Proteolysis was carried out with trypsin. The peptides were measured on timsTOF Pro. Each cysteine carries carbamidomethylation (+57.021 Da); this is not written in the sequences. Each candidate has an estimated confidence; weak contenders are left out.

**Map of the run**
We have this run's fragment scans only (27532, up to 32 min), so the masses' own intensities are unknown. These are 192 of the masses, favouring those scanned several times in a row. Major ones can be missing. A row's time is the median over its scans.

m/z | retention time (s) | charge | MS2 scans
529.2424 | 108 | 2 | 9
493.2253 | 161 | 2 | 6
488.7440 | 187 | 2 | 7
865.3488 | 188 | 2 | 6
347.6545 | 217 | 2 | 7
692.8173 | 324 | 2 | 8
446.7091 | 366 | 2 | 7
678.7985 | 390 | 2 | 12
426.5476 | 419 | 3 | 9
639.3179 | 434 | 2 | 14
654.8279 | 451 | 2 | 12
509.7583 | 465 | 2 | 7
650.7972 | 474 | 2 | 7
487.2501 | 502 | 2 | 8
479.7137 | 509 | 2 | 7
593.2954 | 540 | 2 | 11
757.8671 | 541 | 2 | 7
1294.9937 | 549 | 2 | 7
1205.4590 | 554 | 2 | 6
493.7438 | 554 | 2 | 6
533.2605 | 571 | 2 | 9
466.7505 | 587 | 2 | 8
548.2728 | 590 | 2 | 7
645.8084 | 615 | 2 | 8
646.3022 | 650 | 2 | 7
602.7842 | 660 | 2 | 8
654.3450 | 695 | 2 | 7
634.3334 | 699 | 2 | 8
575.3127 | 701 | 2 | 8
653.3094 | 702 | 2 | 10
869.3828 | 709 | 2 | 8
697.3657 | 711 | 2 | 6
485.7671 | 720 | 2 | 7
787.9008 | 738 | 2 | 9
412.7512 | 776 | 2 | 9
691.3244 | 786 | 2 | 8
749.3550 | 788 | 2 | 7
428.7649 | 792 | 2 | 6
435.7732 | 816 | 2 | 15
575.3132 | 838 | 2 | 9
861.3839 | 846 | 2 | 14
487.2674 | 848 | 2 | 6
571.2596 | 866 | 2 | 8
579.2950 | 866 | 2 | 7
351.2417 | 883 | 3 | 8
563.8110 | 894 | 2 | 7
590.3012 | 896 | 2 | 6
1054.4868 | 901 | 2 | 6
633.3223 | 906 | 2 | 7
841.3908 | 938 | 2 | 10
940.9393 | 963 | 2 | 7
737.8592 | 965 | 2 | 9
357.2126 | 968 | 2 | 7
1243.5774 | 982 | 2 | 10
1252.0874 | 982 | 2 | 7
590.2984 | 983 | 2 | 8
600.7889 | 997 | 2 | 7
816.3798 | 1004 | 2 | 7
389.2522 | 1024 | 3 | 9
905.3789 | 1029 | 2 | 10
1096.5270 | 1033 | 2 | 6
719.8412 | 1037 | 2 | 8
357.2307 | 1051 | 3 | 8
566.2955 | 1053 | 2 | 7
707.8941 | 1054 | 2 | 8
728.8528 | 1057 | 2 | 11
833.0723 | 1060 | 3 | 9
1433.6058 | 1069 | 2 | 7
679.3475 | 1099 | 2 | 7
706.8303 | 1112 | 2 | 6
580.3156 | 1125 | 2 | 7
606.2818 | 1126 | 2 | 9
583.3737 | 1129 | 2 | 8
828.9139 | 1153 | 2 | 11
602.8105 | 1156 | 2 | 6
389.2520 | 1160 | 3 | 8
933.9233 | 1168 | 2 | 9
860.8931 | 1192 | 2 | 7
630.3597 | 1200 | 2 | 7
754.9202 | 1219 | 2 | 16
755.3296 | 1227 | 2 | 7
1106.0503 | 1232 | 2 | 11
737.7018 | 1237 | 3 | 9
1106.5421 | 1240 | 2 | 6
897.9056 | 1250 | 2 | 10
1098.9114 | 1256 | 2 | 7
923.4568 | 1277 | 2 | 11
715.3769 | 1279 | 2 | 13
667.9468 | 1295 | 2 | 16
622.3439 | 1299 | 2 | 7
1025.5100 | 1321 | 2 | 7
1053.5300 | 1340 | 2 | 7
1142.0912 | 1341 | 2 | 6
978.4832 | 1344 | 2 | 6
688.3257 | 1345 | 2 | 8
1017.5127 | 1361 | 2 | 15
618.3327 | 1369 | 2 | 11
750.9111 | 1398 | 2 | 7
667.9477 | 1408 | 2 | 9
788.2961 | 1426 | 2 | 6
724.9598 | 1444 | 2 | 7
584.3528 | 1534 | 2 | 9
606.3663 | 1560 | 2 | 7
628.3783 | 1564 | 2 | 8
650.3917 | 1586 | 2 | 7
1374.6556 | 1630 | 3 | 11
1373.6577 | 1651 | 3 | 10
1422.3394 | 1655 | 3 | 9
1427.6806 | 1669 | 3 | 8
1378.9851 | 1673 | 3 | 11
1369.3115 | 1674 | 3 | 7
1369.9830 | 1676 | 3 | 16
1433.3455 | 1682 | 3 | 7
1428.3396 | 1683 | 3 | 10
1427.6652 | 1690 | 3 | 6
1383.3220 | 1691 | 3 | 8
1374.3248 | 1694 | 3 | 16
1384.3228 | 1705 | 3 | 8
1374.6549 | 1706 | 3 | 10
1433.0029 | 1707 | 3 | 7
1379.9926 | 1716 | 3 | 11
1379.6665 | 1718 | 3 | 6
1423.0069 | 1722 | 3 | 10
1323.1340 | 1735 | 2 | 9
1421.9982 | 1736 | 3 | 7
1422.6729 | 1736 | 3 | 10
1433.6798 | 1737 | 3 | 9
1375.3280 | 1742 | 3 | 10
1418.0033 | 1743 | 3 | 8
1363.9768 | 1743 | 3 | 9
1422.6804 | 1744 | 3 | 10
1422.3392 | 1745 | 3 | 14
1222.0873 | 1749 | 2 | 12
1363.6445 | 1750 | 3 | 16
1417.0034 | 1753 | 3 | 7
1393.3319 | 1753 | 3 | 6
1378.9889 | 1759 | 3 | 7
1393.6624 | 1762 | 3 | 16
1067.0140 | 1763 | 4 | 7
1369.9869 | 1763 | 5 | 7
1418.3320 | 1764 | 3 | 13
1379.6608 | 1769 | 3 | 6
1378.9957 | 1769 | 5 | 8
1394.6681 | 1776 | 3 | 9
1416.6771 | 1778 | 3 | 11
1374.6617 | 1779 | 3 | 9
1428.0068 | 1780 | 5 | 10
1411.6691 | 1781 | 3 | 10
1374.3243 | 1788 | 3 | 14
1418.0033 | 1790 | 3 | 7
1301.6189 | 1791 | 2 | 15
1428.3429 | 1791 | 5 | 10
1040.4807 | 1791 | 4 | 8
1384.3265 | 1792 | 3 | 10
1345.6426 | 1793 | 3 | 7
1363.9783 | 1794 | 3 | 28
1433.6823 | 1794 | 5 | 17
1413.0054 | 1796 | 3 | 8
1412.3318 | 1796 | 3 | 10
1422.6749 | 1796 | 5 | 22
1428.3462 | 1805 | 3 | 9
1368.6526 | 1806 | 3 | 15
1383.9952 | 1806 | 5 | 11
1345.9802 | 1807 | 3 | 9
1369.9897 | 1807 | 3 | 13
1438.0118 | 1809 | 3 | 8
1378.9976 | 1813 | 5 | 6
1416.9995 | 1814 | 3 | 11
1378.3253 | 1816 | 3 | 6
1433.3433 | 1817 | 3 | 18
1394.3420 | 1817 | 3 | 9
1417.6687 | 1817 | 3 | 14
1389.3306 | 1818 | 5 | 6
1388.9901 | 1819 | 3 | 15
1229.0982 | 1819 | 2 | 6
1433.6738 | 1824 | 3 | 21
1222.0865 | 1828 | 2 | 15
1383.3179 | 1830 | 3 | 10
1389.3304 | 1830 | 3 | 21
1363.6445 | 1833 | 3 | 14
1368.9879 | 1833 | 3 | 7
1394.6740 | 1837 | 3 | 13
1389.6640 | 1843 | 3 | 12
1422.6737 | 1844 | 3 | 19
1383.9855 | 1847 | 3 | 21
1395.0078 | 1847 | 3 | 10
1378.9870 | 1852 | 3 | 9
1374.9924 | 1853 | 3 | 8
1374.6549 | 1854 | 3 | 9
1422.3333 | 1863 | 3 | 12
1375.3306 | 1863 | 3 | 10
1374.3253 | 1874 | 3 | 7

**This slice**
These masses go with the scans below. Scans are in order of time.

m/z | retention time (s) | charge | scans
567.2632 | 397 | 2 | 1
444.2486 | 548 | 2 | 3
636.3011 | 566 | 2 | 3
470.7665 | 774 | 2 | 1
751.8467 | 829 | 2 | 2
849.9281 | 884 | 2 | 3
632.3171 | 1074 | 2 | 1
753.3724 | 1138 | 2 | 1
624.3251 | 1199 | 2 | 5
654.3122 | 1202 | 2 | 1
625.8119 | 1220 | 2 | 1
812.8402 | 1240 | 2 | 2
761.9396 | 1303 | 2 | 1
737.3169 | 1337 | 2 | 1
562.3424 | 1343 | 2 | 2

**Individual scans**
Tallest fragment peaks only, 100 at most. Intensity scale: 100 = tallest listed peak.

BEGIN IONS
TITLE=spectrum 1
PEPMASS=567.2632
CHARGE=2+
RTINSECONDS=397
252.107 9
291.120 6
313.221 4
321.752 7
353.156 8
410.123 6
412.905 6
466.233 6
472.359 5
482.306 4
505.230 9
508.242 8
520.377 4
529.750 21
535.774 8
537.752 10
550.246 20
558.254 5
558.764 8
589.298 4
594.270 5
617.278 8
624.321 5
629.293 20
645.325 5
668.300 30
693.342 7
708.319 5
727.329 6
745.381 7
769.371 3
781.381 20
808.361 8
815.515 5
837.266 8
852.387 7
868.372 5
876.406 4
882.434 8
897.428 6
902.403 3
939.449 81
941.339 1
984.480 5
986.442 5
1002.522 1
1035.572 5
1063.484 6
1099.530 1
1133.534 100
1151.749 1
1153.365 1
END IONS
Ions assigned: y5 (505.230); y6 (668.300); y7 (781.381); y8 (882.434); y9 (939.449); b3 (252.107); b4 (353.156); b5 (466.233); b6 (629.293); b9 (902.403); y10-H2O++ (529.750); b8-H2O (769.371); prec-H2O++ (558.254); prec-NH3++ (558.764); prec (1133.534)
Assignment: GHGTLYASDGR
Probability correct: 0.99
Not ruled out: -

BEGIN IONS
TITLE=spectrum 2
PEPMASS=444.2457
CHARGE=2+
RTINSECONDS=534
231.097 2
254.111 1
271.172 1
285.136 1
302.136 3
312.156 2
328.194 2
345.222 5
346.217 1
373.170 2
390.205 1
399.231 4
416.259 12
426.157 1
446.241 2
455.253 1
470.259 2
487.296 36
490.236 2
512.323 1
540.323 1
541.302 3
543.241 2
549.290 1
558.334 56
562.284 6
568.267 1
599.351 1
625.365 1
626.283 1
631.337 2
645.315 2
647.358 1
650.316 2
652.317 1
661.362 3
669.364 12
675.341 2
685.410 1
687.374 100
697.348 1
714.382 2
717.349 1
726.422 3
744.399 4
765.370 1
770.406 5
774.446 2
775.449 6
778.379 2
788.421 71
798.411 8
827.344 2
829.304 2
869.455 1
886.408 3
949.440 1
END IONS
Ions assigned: y3 (345.222); y4 (416.259); y5 (487.296); y6 (558.334); y7 (687.374); y8 (788.421); y2-NH3 (271.172); y3-NH3 (328.194); y4-NH3 (399.231); y6-NH3 (541.302); y7-H2O (669.364); y8-H2O (770.406); b3-H2O (312.156); internal TE (231.097); internal TEAA (373.170)
Assignment: VTEAAAGLR
Probability correct: 0.99
Not ruled out: -

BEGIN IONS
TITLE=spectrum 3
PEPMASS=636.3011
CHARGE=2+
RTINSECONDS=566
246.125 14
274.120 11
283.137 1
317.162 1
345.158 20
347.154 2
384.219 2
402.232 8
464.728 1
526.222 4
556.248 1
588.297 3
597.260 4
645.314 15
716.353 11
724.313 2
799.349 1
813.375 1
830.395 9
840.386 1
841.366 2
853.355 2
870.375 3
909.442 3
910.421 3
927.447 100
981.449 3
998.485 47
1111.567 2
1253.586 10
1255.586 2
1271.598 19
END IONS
Ions assigned: y4 (402.232); y6 (588.297); y7 (645.314); y8 (716.353); y9 (830.395); y10 (927.447); y11 (998.485); y12 (1111.567); b2 (274.120); b3 (345.158); b5 (556.248); b9 (870.375); y4-H2O (384.219); y9-NH3 (813.375); y10-H2O (909.442); y10-NH3 (910.421); y11-NH3 (981.449); a2 (246.125); a3 (317.162); prec (1271.598); internal APN (283.137); internal PNAGGE (526.222)
Assignment: CLAPNAGGEPTGK
Probability correct: 0.99
Not ruled out: -

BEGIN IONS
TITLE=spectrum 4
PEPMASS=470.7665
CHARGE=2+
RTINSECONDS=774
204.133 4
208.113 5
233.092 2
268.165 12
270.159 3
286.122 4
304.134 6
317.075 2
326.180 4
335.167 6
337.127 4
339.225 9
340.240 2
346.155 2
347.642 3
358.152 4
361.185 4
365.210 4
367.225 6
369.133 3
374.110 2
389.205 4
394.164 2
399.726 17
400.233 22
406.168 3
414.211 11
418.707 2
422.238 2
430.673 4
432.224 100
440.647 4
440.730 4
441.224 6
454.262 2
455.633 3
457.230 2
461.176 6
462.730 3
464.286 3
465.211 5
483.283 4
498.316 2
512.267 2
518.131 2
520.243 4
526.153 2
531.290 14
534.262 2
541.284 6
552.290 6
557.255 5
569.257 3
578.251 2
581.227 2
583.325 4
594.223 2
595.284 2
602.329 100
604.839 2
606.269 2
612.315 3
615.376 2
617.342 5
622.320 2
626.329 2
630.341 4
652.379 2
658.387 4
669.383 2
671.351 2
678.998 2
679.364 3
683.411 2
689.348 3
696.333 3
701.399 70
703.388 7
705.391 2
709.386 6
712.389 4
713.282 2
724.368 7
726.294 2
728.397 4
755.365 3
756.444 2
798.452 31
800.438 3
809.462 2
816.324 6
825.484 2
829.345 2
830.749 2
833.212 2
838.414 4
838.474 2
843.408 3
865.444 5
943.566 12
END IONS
Ions assigned: y2 (204.133); y3 (335.167); y4 (432.224); y5 (531.290); y6 (602.329); y7 (701.399); y8 (798.452); y8++ (399.726); y4-H2O (414.211); internal APV (268.165); internal PMG (286.122); internal PVAVP (464.286)
Assignment: AAPVAVPMGK
Probability correct: 0.99
Not ruled out: -

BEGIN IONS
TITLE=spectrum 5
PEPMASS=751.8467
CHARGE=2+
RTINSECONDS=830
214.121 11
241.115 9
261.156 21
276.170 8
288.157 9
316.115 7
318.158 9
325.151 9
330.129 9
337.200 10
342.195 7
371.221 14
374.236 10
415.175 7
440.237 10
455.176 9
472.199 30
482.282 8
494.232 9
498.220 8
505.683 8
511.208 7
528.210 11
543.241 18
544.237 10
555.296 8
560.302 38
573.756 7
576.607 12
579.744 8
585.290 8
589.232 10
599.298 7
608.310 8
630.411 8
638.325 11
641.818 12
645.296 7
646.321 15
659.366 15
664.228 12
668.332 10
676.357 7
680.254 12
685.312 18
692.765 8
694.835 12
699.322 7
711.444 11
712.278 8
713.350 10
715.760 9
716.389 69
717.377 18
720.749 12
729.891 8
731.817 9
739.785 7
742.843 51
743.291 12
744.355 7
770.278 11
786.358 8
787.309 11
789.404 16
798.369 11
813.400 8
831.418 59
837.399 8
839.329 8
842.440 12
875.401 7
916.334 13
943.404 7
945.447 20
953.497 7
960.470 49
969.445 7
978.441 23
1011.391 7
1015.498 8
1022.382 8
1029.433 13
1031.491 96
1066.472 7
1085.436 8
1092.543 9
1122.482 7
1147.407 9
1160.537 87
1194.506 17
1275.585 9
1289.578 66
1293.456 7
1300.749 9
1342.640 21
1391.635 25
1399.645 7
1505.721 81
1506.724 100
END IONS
Ions assigned: y2 (261.156); y3 (374.236); y5 (560.302); y6 (659.366); y7 (716.389); y8 (831.418); y9 (960.470); y10 (1031.491); y11 (1160.537); y12 (1289.578); y12++ (645.296); y13++ (694.835); b2 (214.121); b4 (472.199); b5 (543.241); b7 (787.309); b9 (943.404); y8-H2O (813.400); b3-H2O (325.151); b4-NH3 (455.176); b7-NH3 (770.278); prec-H2O++ (742.843); internal AED (316.115); internal EEA (330.129)
Assignment: NVEEAEDGVDALNK
Probability correct: 0.99
Not ruled out: -

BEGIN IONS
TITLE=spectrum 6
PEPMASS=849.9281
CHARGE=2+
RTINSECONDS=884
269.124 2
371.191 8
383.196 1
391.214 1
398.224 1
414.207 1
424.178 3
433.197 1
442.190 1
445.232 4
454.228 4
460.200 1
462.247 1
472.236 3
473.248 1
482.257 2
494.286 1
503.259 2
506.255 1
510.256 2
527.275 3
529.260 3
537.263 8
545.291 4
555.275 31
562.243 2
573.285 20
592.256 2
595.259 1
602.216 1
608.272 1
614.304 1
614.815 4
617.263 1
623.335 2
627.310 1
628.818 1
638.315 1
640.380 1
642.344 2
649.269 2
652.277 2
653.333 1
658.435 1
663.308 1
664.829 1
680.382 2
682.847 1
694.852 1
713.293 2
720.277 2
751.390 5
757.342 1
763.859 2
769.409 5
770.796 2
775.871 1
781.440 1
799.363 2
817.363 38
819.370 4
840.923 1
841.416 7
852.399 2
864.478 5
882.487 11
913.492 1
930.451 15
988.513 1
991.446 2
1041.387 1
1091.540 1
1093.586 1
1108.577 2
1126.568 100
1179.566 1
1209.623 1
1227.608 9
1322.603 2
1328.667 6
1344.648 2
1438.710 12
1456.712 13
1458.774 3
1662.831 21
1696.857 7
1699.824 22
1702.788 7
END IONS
Ions assigned: y3 (433.197); y4 (562.243); y5 (649.269); y7 (817.363); y8 (930.451); y10 (1126.568); y11 (1227.608); y11++ (614.304); y12 (1328.667); y12++ (664.829); y13 (1456.712); b3 (371.191); b4 (472.236); b5 (573.285); b7 (769.409); b8 (882.487); y7-H2O (799.363); y9-H2O++ (506.255); y10-H2O (1108.577); y11-H2O (1209.623); y13-H2O (1438.710); b4-H2O (454.228); b5-H2O (555.275); b7-H2O (751.390); b8-H2O (864.478); a5 (545.291); prec-H2O++ (840.923); prec-NH3++ (841.416); internal EQTT (460.200)
Assignment: IEQTTPVLPASEEER
Probability correct: 0.99
Not ruled out: -

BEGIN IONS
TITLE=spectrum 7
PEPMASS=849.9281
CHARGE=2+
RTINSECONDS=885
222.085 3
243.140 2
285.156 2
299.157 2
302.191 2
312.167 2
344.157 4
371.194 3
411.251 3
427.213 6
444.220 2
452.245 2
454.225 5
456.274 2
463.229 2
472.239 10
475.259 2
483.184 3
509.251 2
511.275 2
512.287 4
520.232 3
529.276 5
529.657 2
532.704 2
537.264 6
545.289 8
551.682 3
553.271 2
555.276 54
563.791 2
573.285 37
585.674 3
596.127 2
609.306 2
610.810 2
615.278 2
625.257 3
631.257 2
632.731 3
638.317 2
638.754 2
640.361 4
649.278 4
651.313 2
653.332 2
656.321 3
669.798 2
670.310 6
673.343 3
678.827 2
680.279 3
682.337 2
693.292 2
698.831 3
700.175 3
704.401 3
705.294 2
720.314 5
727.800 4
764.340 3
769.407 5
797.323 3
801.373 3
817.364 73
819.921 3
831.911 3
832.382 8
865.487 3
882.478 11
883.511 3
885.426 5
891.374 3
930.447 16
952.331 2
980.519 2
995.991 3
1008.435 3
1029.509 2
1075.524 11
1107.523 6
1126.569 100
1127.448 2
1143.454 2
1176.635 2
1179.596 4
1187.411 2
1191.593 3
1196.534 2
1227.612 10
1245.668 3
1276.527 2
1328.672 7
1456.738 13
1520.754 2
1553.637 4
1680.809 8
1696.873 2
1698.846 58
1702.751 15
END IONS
Same precursor as scan 6 and at about the same time. Recurring here: that scan's b8, y5, y7, y8, y10, y11, y12 and y13.
Ions assigned: y5 (649.278); y6 (720.314); y7 (817.364); y8 (930.447); y9 (1029.509); y10 (1126.569); y10++ (563.791); y11 (1227.612); y12 (1328.672); y13 (1456.738); b3 (371.194); b4 (472.239); b5 (573.285); b7 (769.407); b8 (882.478); y5-H2O (631.257); y12-NH3++ (656.321); b4-H2O (454.225); b5-H2O (555.276); a5 (545.289); prec (1698.846)
Assignment: IEQTTPVLPASEEER
Probability correct: 0.99
Not ruled out: -

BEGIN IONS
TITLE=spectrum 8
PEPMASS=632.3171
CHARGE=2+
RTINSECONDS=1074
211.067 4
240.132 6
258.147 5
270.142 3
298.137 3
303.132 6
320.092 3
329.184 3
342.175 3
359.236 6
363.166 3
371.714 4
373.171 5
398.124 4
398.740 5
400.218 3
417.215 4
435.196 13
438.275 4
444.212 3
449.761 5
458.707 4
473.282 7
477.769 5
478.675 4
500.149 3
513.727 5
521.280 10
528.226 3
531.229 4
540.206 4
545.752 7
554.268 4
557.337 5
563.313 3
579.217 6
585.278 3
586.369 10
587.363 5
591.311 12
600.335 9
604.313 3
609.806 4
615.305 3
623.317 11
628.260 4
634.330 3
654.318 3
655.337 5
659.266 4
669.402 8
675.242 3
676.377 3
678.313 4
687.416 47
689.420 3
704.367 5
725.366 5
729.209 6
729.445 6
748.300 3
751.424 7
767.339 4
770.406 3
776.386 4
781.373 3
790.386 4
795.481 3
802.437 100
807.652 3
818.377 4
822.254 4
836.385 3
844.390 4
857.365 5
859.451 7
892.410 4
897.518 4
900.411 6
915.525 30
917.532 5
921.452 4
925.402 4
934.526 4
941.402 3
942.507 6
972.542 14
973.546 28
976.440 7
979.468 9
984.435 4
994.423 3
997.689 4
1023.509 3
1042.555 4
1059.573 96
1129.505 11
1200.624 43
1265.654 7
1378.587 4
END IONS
Ions assigned: y3 (359.236); y4 (473.282); y5 (586.369); y6 (687.416); y7 (802.437); y8 (915.525); y9 (972.542); y10 (1059.573); b10 (976.440); y6-H2O (669.402); y8-H2O (897.518); y8-NH3++ (449.761); y9-H2O++ (477.769); y10-NH3 (1042.555); y10-H2O++ (521.280); prec-H2O++ (623.317); internal TLN (329.184); internal SGLD (373.171); internal TLNA (400.218)
Assignment: GM[Oxidation]SGLDTLNALR
Probability correct: 0.99
Not ruled out: -

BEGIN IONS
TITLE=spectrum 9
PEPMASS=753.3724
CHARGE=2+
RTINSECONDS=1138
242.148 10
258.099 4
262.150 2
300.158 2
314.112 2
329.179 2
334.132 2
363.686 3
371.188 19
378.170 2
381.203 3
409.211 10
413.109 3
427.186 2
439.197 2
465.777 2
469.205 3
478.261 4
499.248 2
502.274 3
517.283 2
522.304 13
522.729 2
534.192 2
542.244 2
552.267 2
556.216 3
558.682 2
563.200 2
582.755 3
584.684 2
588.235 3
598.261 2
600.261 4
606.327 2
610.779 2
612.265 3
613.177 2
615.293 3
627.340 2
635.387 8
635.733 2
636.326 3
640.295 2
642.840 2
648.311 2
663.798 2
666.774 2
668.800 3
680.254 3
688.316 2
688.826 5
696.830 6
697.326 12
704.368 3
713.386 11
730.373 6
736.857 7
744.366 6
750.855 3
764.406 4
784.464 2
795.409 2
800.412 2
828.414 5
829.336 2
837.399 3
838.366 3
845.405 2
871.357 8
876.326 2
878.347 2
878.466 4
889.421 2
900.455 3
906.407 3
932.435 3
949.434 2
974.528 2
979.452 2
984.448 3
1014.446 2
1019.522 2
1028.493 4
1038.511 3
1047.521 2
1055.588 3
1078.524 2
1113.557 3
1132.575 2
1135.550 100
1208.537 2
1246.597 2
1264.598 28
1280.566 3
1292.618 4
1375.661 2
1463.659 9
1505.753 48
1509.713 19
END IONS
Ions assigned: y2 (262.150); y4 (522.304); y5 (635.387); y7 (878.466); y8 (1038.511); y9 (1135.550); y10 (1264.598); y11++ (696.830); b2 (242.148); b3 (371.188); b7 (871.357); b8 (984.448); y10-H2O (1246.597); y11-NH3++ (688.316); prec-H2O++ (744.366)
Assignment: IQEPCNEILFSR
Probability correct: 0.99
Not ruled out: -

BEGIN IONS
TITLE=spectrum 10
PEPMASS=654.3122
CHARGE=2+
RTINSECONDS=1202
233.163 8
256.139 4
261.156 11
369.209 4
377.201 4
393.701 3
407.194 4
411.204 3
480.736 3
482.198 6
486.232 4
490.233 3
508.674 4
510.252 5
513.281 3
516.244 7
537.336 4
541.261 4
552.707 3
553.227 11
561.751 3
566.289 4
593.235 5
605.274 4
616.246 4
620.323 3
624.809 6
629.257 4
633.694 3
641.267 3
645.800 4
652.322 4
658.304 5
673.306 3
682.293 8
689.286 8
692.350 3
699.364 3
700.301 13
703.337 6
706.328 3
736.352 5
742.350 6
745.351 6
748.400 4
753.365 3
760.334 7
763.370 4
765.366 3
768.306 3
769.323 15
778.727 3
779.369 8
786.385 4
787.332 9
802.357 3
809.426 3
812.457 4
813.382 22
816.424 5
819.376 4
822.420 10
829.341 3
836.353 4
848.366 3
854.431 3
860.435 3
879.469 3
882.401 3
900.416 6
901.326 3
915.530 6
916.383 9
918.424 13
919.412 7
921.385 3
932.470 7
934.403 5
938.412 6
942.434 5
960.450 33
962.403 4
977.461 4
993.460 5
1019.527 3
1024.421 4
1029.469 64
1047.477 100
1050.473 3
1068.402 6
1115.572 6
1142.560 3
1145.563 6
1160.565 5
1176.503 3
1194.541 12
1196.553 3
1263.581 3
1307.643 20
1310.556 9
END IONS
Ions assigned: y5 (566.289); y6 (703.337); y8 (918.424); y10 (1194.541); b2 (261.156); b6 (742.350); b7 (813.382); b7++ (407.194); b8 (960.450); b8++ (480.736); b9 (1047.477); b10 (1160.565); y8-H2O (900.416); y10-H2O (1176.503); b8-H2O (942.434); b9-H2O (1029.469); b10-H2O (1142.560); a2 (233.163); prec-NH3++ (645.800); internal ETNH (482.198)
Assignment: IFETNHAFSIE
Probability correct: 0.99
Not ruled out: -

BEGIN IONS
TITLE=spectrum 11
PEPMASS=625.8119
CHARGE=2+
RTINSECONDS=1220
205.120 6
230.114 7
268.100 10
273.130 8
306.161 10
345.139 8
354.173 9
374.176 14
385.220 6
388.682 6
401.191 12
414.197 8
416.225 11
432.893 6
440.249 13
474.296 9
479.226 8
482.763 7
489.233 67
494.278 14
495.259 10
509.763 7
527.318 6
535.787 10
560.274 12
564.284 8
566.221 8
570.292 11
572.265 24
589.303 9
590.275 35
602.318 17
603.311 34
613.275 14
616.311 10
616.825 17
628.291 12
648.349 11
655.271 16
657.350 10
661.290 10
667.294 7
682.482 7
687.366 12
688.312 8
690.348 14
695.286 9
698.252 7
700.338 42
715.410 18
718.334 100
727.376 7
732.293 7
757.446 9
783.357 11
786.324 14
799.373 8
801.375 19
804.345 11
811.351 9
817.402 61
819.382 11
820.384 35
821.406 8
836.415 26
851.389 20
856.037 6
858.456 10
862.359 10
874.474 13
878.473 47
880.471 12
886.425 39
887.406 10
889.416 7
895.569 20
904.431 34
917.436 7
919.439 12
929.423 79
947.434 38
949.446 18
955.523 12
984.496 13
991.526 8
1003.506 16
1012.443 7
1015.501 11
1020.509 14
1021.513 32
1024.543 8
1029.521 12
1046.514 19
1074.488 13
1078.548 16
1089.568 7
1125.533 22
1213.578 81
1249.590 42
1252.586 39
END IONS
Ions assigned: y2 (205.120); y9 (1021.513); b2 (230.114); b4 (440.249); b5 (603.311); b6 (718.334); b7 (819.382); b8 (947.434); b9 (1046.514); y9-H2O (1003.506); b6-H2O (700.338); b7-H2O (801.375); b8-H2O (929.423); internal DTQ (345.139); internal PLYD (489.233); internal PLYDT (590.275)
Assignment: TQPLYDTQVSV
Probability correct: 0.99
Not ruled out: -

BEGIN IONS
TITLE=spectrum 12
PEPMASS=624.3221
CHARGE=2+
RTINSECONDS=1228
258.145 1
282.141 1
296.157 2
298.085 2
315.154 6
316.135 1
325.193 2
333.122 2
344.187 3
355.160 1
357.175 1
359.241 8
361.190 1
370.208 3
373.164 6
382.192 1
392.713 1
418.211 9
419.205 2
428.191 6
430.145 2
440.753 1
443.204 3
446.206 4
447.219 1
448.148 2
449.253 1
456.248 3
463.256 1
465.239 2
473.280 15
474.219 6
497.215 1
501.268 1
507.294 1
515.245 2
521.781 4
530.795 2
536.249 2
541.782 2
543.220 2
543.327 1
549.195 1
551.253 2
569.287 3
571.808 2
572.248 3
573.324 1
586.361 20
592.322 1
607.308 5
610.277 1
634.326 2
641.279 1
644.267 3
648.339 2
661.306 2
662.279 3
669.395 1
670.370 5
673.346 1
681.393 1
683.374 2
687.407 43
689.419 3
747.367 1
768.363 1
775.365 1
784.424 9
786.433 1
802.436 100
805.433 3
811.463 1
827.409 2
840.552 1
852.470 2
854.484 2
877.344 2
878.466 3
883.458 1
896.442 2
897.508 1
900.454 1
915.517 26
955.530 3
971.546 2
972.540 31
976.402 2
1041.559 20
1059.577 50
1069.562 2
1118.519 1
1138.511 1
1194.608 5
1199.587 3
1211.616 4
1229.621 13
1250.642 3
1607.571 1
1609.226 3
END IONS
Against scan 8, the neutral mass is about 15.99 Da lighter. Shared peaks include that scan's y3, y4, y5, y6, y7, y8, y9 and y10.
Ions assigned: y3 (359.241); y4 (473.280); y5 (586.361); y6 (687.407); y7 (802.436); y8 (915.517); y9 (972.540); y10 (1059.577); b4 (333.122); b5 (446.206); b7 (662.279); b8 (775.365); y4-NH3 (456.248); y6-H2O (669.395); y7-H2O (784.424); y7-H2O++ (392.713); y8-H2O (897.508); y8-H2O++ (449.253); y9-NH3 (955.530); y10-H2O (1041.559); y10-NH3++ (521.781); b5-H2O (428.191); b6-H2O (543.220); b7-H2O (644.267); a5 (418.211); a8 (747.367); internal SGL (258.145)
Assignment: GMSGLDTLNALR
Probability correct: 0.99
Not ruled out: -

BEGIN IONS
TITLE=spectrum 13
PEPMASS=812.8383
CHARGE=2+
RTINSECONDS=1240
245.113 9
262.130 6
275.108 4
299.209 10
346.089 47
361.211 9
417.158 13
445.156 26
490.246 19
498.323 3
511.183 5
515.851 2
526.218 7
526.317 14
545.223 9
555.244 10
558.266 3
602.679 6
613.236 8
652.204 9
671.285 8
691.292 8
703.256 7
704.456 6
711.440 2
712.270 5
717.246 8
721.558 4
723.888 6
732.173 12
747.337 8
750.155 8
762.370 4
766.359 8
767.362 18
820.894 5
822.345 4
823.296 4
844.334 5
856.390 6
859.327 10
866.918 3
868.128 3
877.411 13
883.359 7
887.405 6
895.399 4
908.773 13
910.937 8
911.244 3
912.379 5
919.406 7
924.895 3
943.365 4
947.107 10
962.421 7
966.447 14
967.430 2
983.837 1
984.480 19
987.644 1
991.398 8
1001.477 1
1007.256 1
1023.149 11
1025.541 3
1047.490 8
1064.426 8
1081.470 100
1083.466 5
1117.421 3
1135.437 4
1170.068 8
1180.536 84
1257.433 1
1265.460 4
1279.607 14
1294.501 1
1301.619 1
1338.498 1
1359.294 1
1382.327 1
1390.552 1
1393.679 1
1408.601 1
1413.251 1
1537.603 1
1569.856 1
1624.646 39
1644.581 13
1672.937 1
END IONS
Ions assigned: y3 (361.211); y4 (490.246); y6 (766.359); y7 (895.399); y8 (966.447); y9 (1081.470); y10 (1180.536); y11 (1279.607); b3 (346.089); b4 (445.156); b8 (859.327); b10 (1135.437); y2-NH3 (245.113); y7-H2O (877.411); y9-NH3 (1064.426); b5-H2O (526.218); b7-H2O (712.270); b10-H2O (1117.421); a4 (417.158)
Assignment: DDDVVDAEFEEVKD
Probability correct: 0.99
Not ruled out: -

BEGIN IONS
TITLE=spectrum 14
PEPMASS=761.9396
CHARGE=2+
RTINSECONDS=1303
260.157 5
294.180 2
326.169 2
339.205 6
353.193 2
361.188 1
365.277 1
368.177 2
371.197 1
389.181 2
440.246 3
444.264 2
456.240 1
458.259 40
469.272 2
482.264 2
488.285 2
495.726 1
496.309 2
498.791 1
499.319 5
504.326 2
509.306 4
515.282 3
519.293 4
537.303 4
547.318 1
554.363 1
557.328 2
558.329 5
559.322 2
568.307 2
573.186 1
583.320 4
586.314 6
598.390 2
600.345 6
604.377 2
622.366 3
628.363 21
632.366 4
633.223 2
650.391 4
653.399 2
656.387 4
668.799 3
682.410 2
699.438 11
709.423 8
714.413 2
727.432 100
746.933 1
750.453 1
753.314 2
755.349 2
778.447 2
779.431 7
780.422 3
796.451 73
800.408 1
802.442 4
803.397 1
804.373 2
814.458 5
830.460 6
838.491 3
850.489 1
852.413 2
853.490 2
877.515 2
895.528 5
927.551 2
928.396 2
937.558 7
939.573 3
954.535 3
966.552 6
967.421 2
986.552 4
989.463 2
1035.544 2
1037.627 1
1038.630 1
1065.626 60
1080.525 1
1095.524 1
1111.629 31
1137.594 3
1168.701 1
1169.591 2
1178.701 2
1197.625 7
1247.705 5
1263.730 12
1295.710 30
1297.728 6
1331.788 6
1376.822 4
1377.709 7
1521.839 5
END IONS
Ions assigned: y2 (260.157); y4 (458.259); y5 (586.314); y7 (796.451); y8 (895.528); y9 (966.552); y11 (1178.701); b5 (557.328); b6 (628.363); b7 (727.432); b9 (937.558); b10 (1065.626); b12 (1263.730); b12++ (632.366); b13 (1376.822); y4-H2O (440.246); y5-H2O (568.307); y7-H2O (778.447); y7-NH3 (779.431); y8-H2O (877.515); b7-H2O (709.423); a7 (699.438); a10 (1037.627); internal PLQPT (537.303); a10 iso1 (1038.630)
Assignment: KSEVLAVPLQPTLQ
Probability correct: 0.99
Not ruled out: -

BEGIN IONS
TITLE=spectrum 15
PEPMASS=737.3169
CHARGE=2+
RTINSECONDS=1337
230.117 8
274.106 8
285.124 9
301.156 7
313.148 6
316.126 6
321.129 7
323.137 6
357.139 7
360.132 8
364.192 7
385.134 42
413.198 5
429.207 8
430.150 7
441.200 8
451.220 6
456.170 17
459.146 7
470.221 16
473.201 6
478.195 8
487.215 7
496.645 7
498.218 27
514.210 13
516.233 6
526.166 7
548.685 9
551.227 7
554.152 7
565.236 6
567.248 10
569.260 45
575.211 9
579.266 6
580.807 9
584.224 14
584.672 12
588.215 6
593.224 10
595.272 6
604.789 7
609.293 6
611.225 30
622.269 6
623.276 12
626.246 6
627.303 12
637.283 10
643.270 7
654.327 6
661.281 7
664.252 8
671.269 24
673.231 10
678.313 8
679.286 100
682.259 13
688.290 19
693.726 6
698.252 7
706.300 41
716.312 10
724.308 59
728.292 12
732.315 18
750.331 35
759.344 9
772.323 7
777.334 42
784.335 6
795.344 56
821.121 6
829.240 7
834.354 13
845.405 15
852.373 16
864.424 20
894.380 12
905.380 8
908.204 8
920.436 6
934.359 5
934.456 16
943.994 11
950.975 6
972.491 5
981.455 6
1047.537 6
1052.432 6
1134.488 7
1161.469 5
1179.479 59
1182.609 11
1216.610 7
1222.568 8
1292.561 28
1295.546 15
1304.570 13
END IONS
Ions assigned: y5 (622.269); y6 (679.286); y7 (750.331); b3 (274.106); b6 (611.225); b7 (724.308); b8 (795.344); b9 (852.373); b12 (1179.479); b13 (1292.561); y6-H2O (661.281); y7-H2O (732.315); y8-H2O (845.405); b5-H2O (430.150); b6-H2O (593.224); b7-H2O (706.300); b8-H2O (777.334); b9-H2O (834.354); b12-H2O (1161.469); internal GPDD (385.134); internal PDDI (441.200); internal SSYL (451.220)
Assignment: SADSSYLAGPDDIY
Probability correct: 0.99
Not ruled out: -

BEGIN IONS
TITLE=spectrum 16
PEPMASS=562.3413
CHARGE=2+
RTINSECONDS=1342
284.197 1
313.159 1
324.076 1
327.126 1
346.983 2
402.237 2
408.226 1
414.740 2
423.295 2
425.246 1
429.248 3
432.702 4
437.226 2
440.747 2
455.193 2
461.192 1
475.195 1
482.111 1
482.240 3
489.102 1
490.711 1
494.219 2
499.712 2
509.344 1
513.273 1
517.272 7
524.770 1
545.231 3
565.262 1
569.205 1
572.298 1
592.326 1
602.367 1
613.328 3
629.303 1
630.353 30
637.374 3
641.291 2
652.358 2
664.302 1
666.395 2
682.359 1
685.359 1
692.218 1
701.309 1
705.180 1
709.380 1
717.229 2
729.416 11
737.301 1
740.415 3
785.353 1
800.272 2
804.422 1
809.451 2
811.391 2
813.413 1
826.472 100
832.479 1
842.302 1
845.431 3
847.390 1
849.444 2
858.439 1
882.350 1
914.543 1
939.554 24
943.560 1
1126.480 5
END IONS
Ions assigned: y4 (517.272); y5 (630.353); y6 (729.416); y7 (826.472); y8 (939.554); y5-NH3 (613.328); y7-NH3 (809.451); b8-H2O (832.479); internal LLPV (423.295); internal PVLDQV (652.358)
Assignment: ALLPVLDQVR
Probability correct: 0.99
Not ruled out: -

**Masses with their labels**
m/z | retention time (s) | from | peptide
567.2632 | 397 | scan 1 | GHGTLYASDGR
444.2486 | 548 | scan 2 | VTEAAAGLR
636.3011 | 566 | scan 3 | CLAPNAGGEPTGK
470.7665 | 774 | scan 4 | AAPVAVPMGK
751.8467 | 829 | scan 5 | NVEEAEDGVDALNK
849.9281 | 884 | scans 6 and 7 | IEQTTPVLPASEEER
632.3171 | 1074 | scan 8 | GM[Oxidation]SGLDTLNALR
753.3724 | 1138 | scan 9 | IQEPCNEILFSR
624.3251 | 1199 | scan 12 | GMSGLDTLNALR
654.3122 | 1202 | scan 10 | IFETNHAFSIE
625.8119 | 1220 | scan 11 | TQPLYDTQVSV
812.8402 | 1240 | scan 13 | DDDVVDAEFEEVKD
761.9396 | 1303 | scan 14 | KSEVLAVPLQPTLQ
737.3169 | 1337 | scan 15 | SADSSYLAGPDDIY
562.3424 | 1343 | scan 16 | ALLPVLDQVR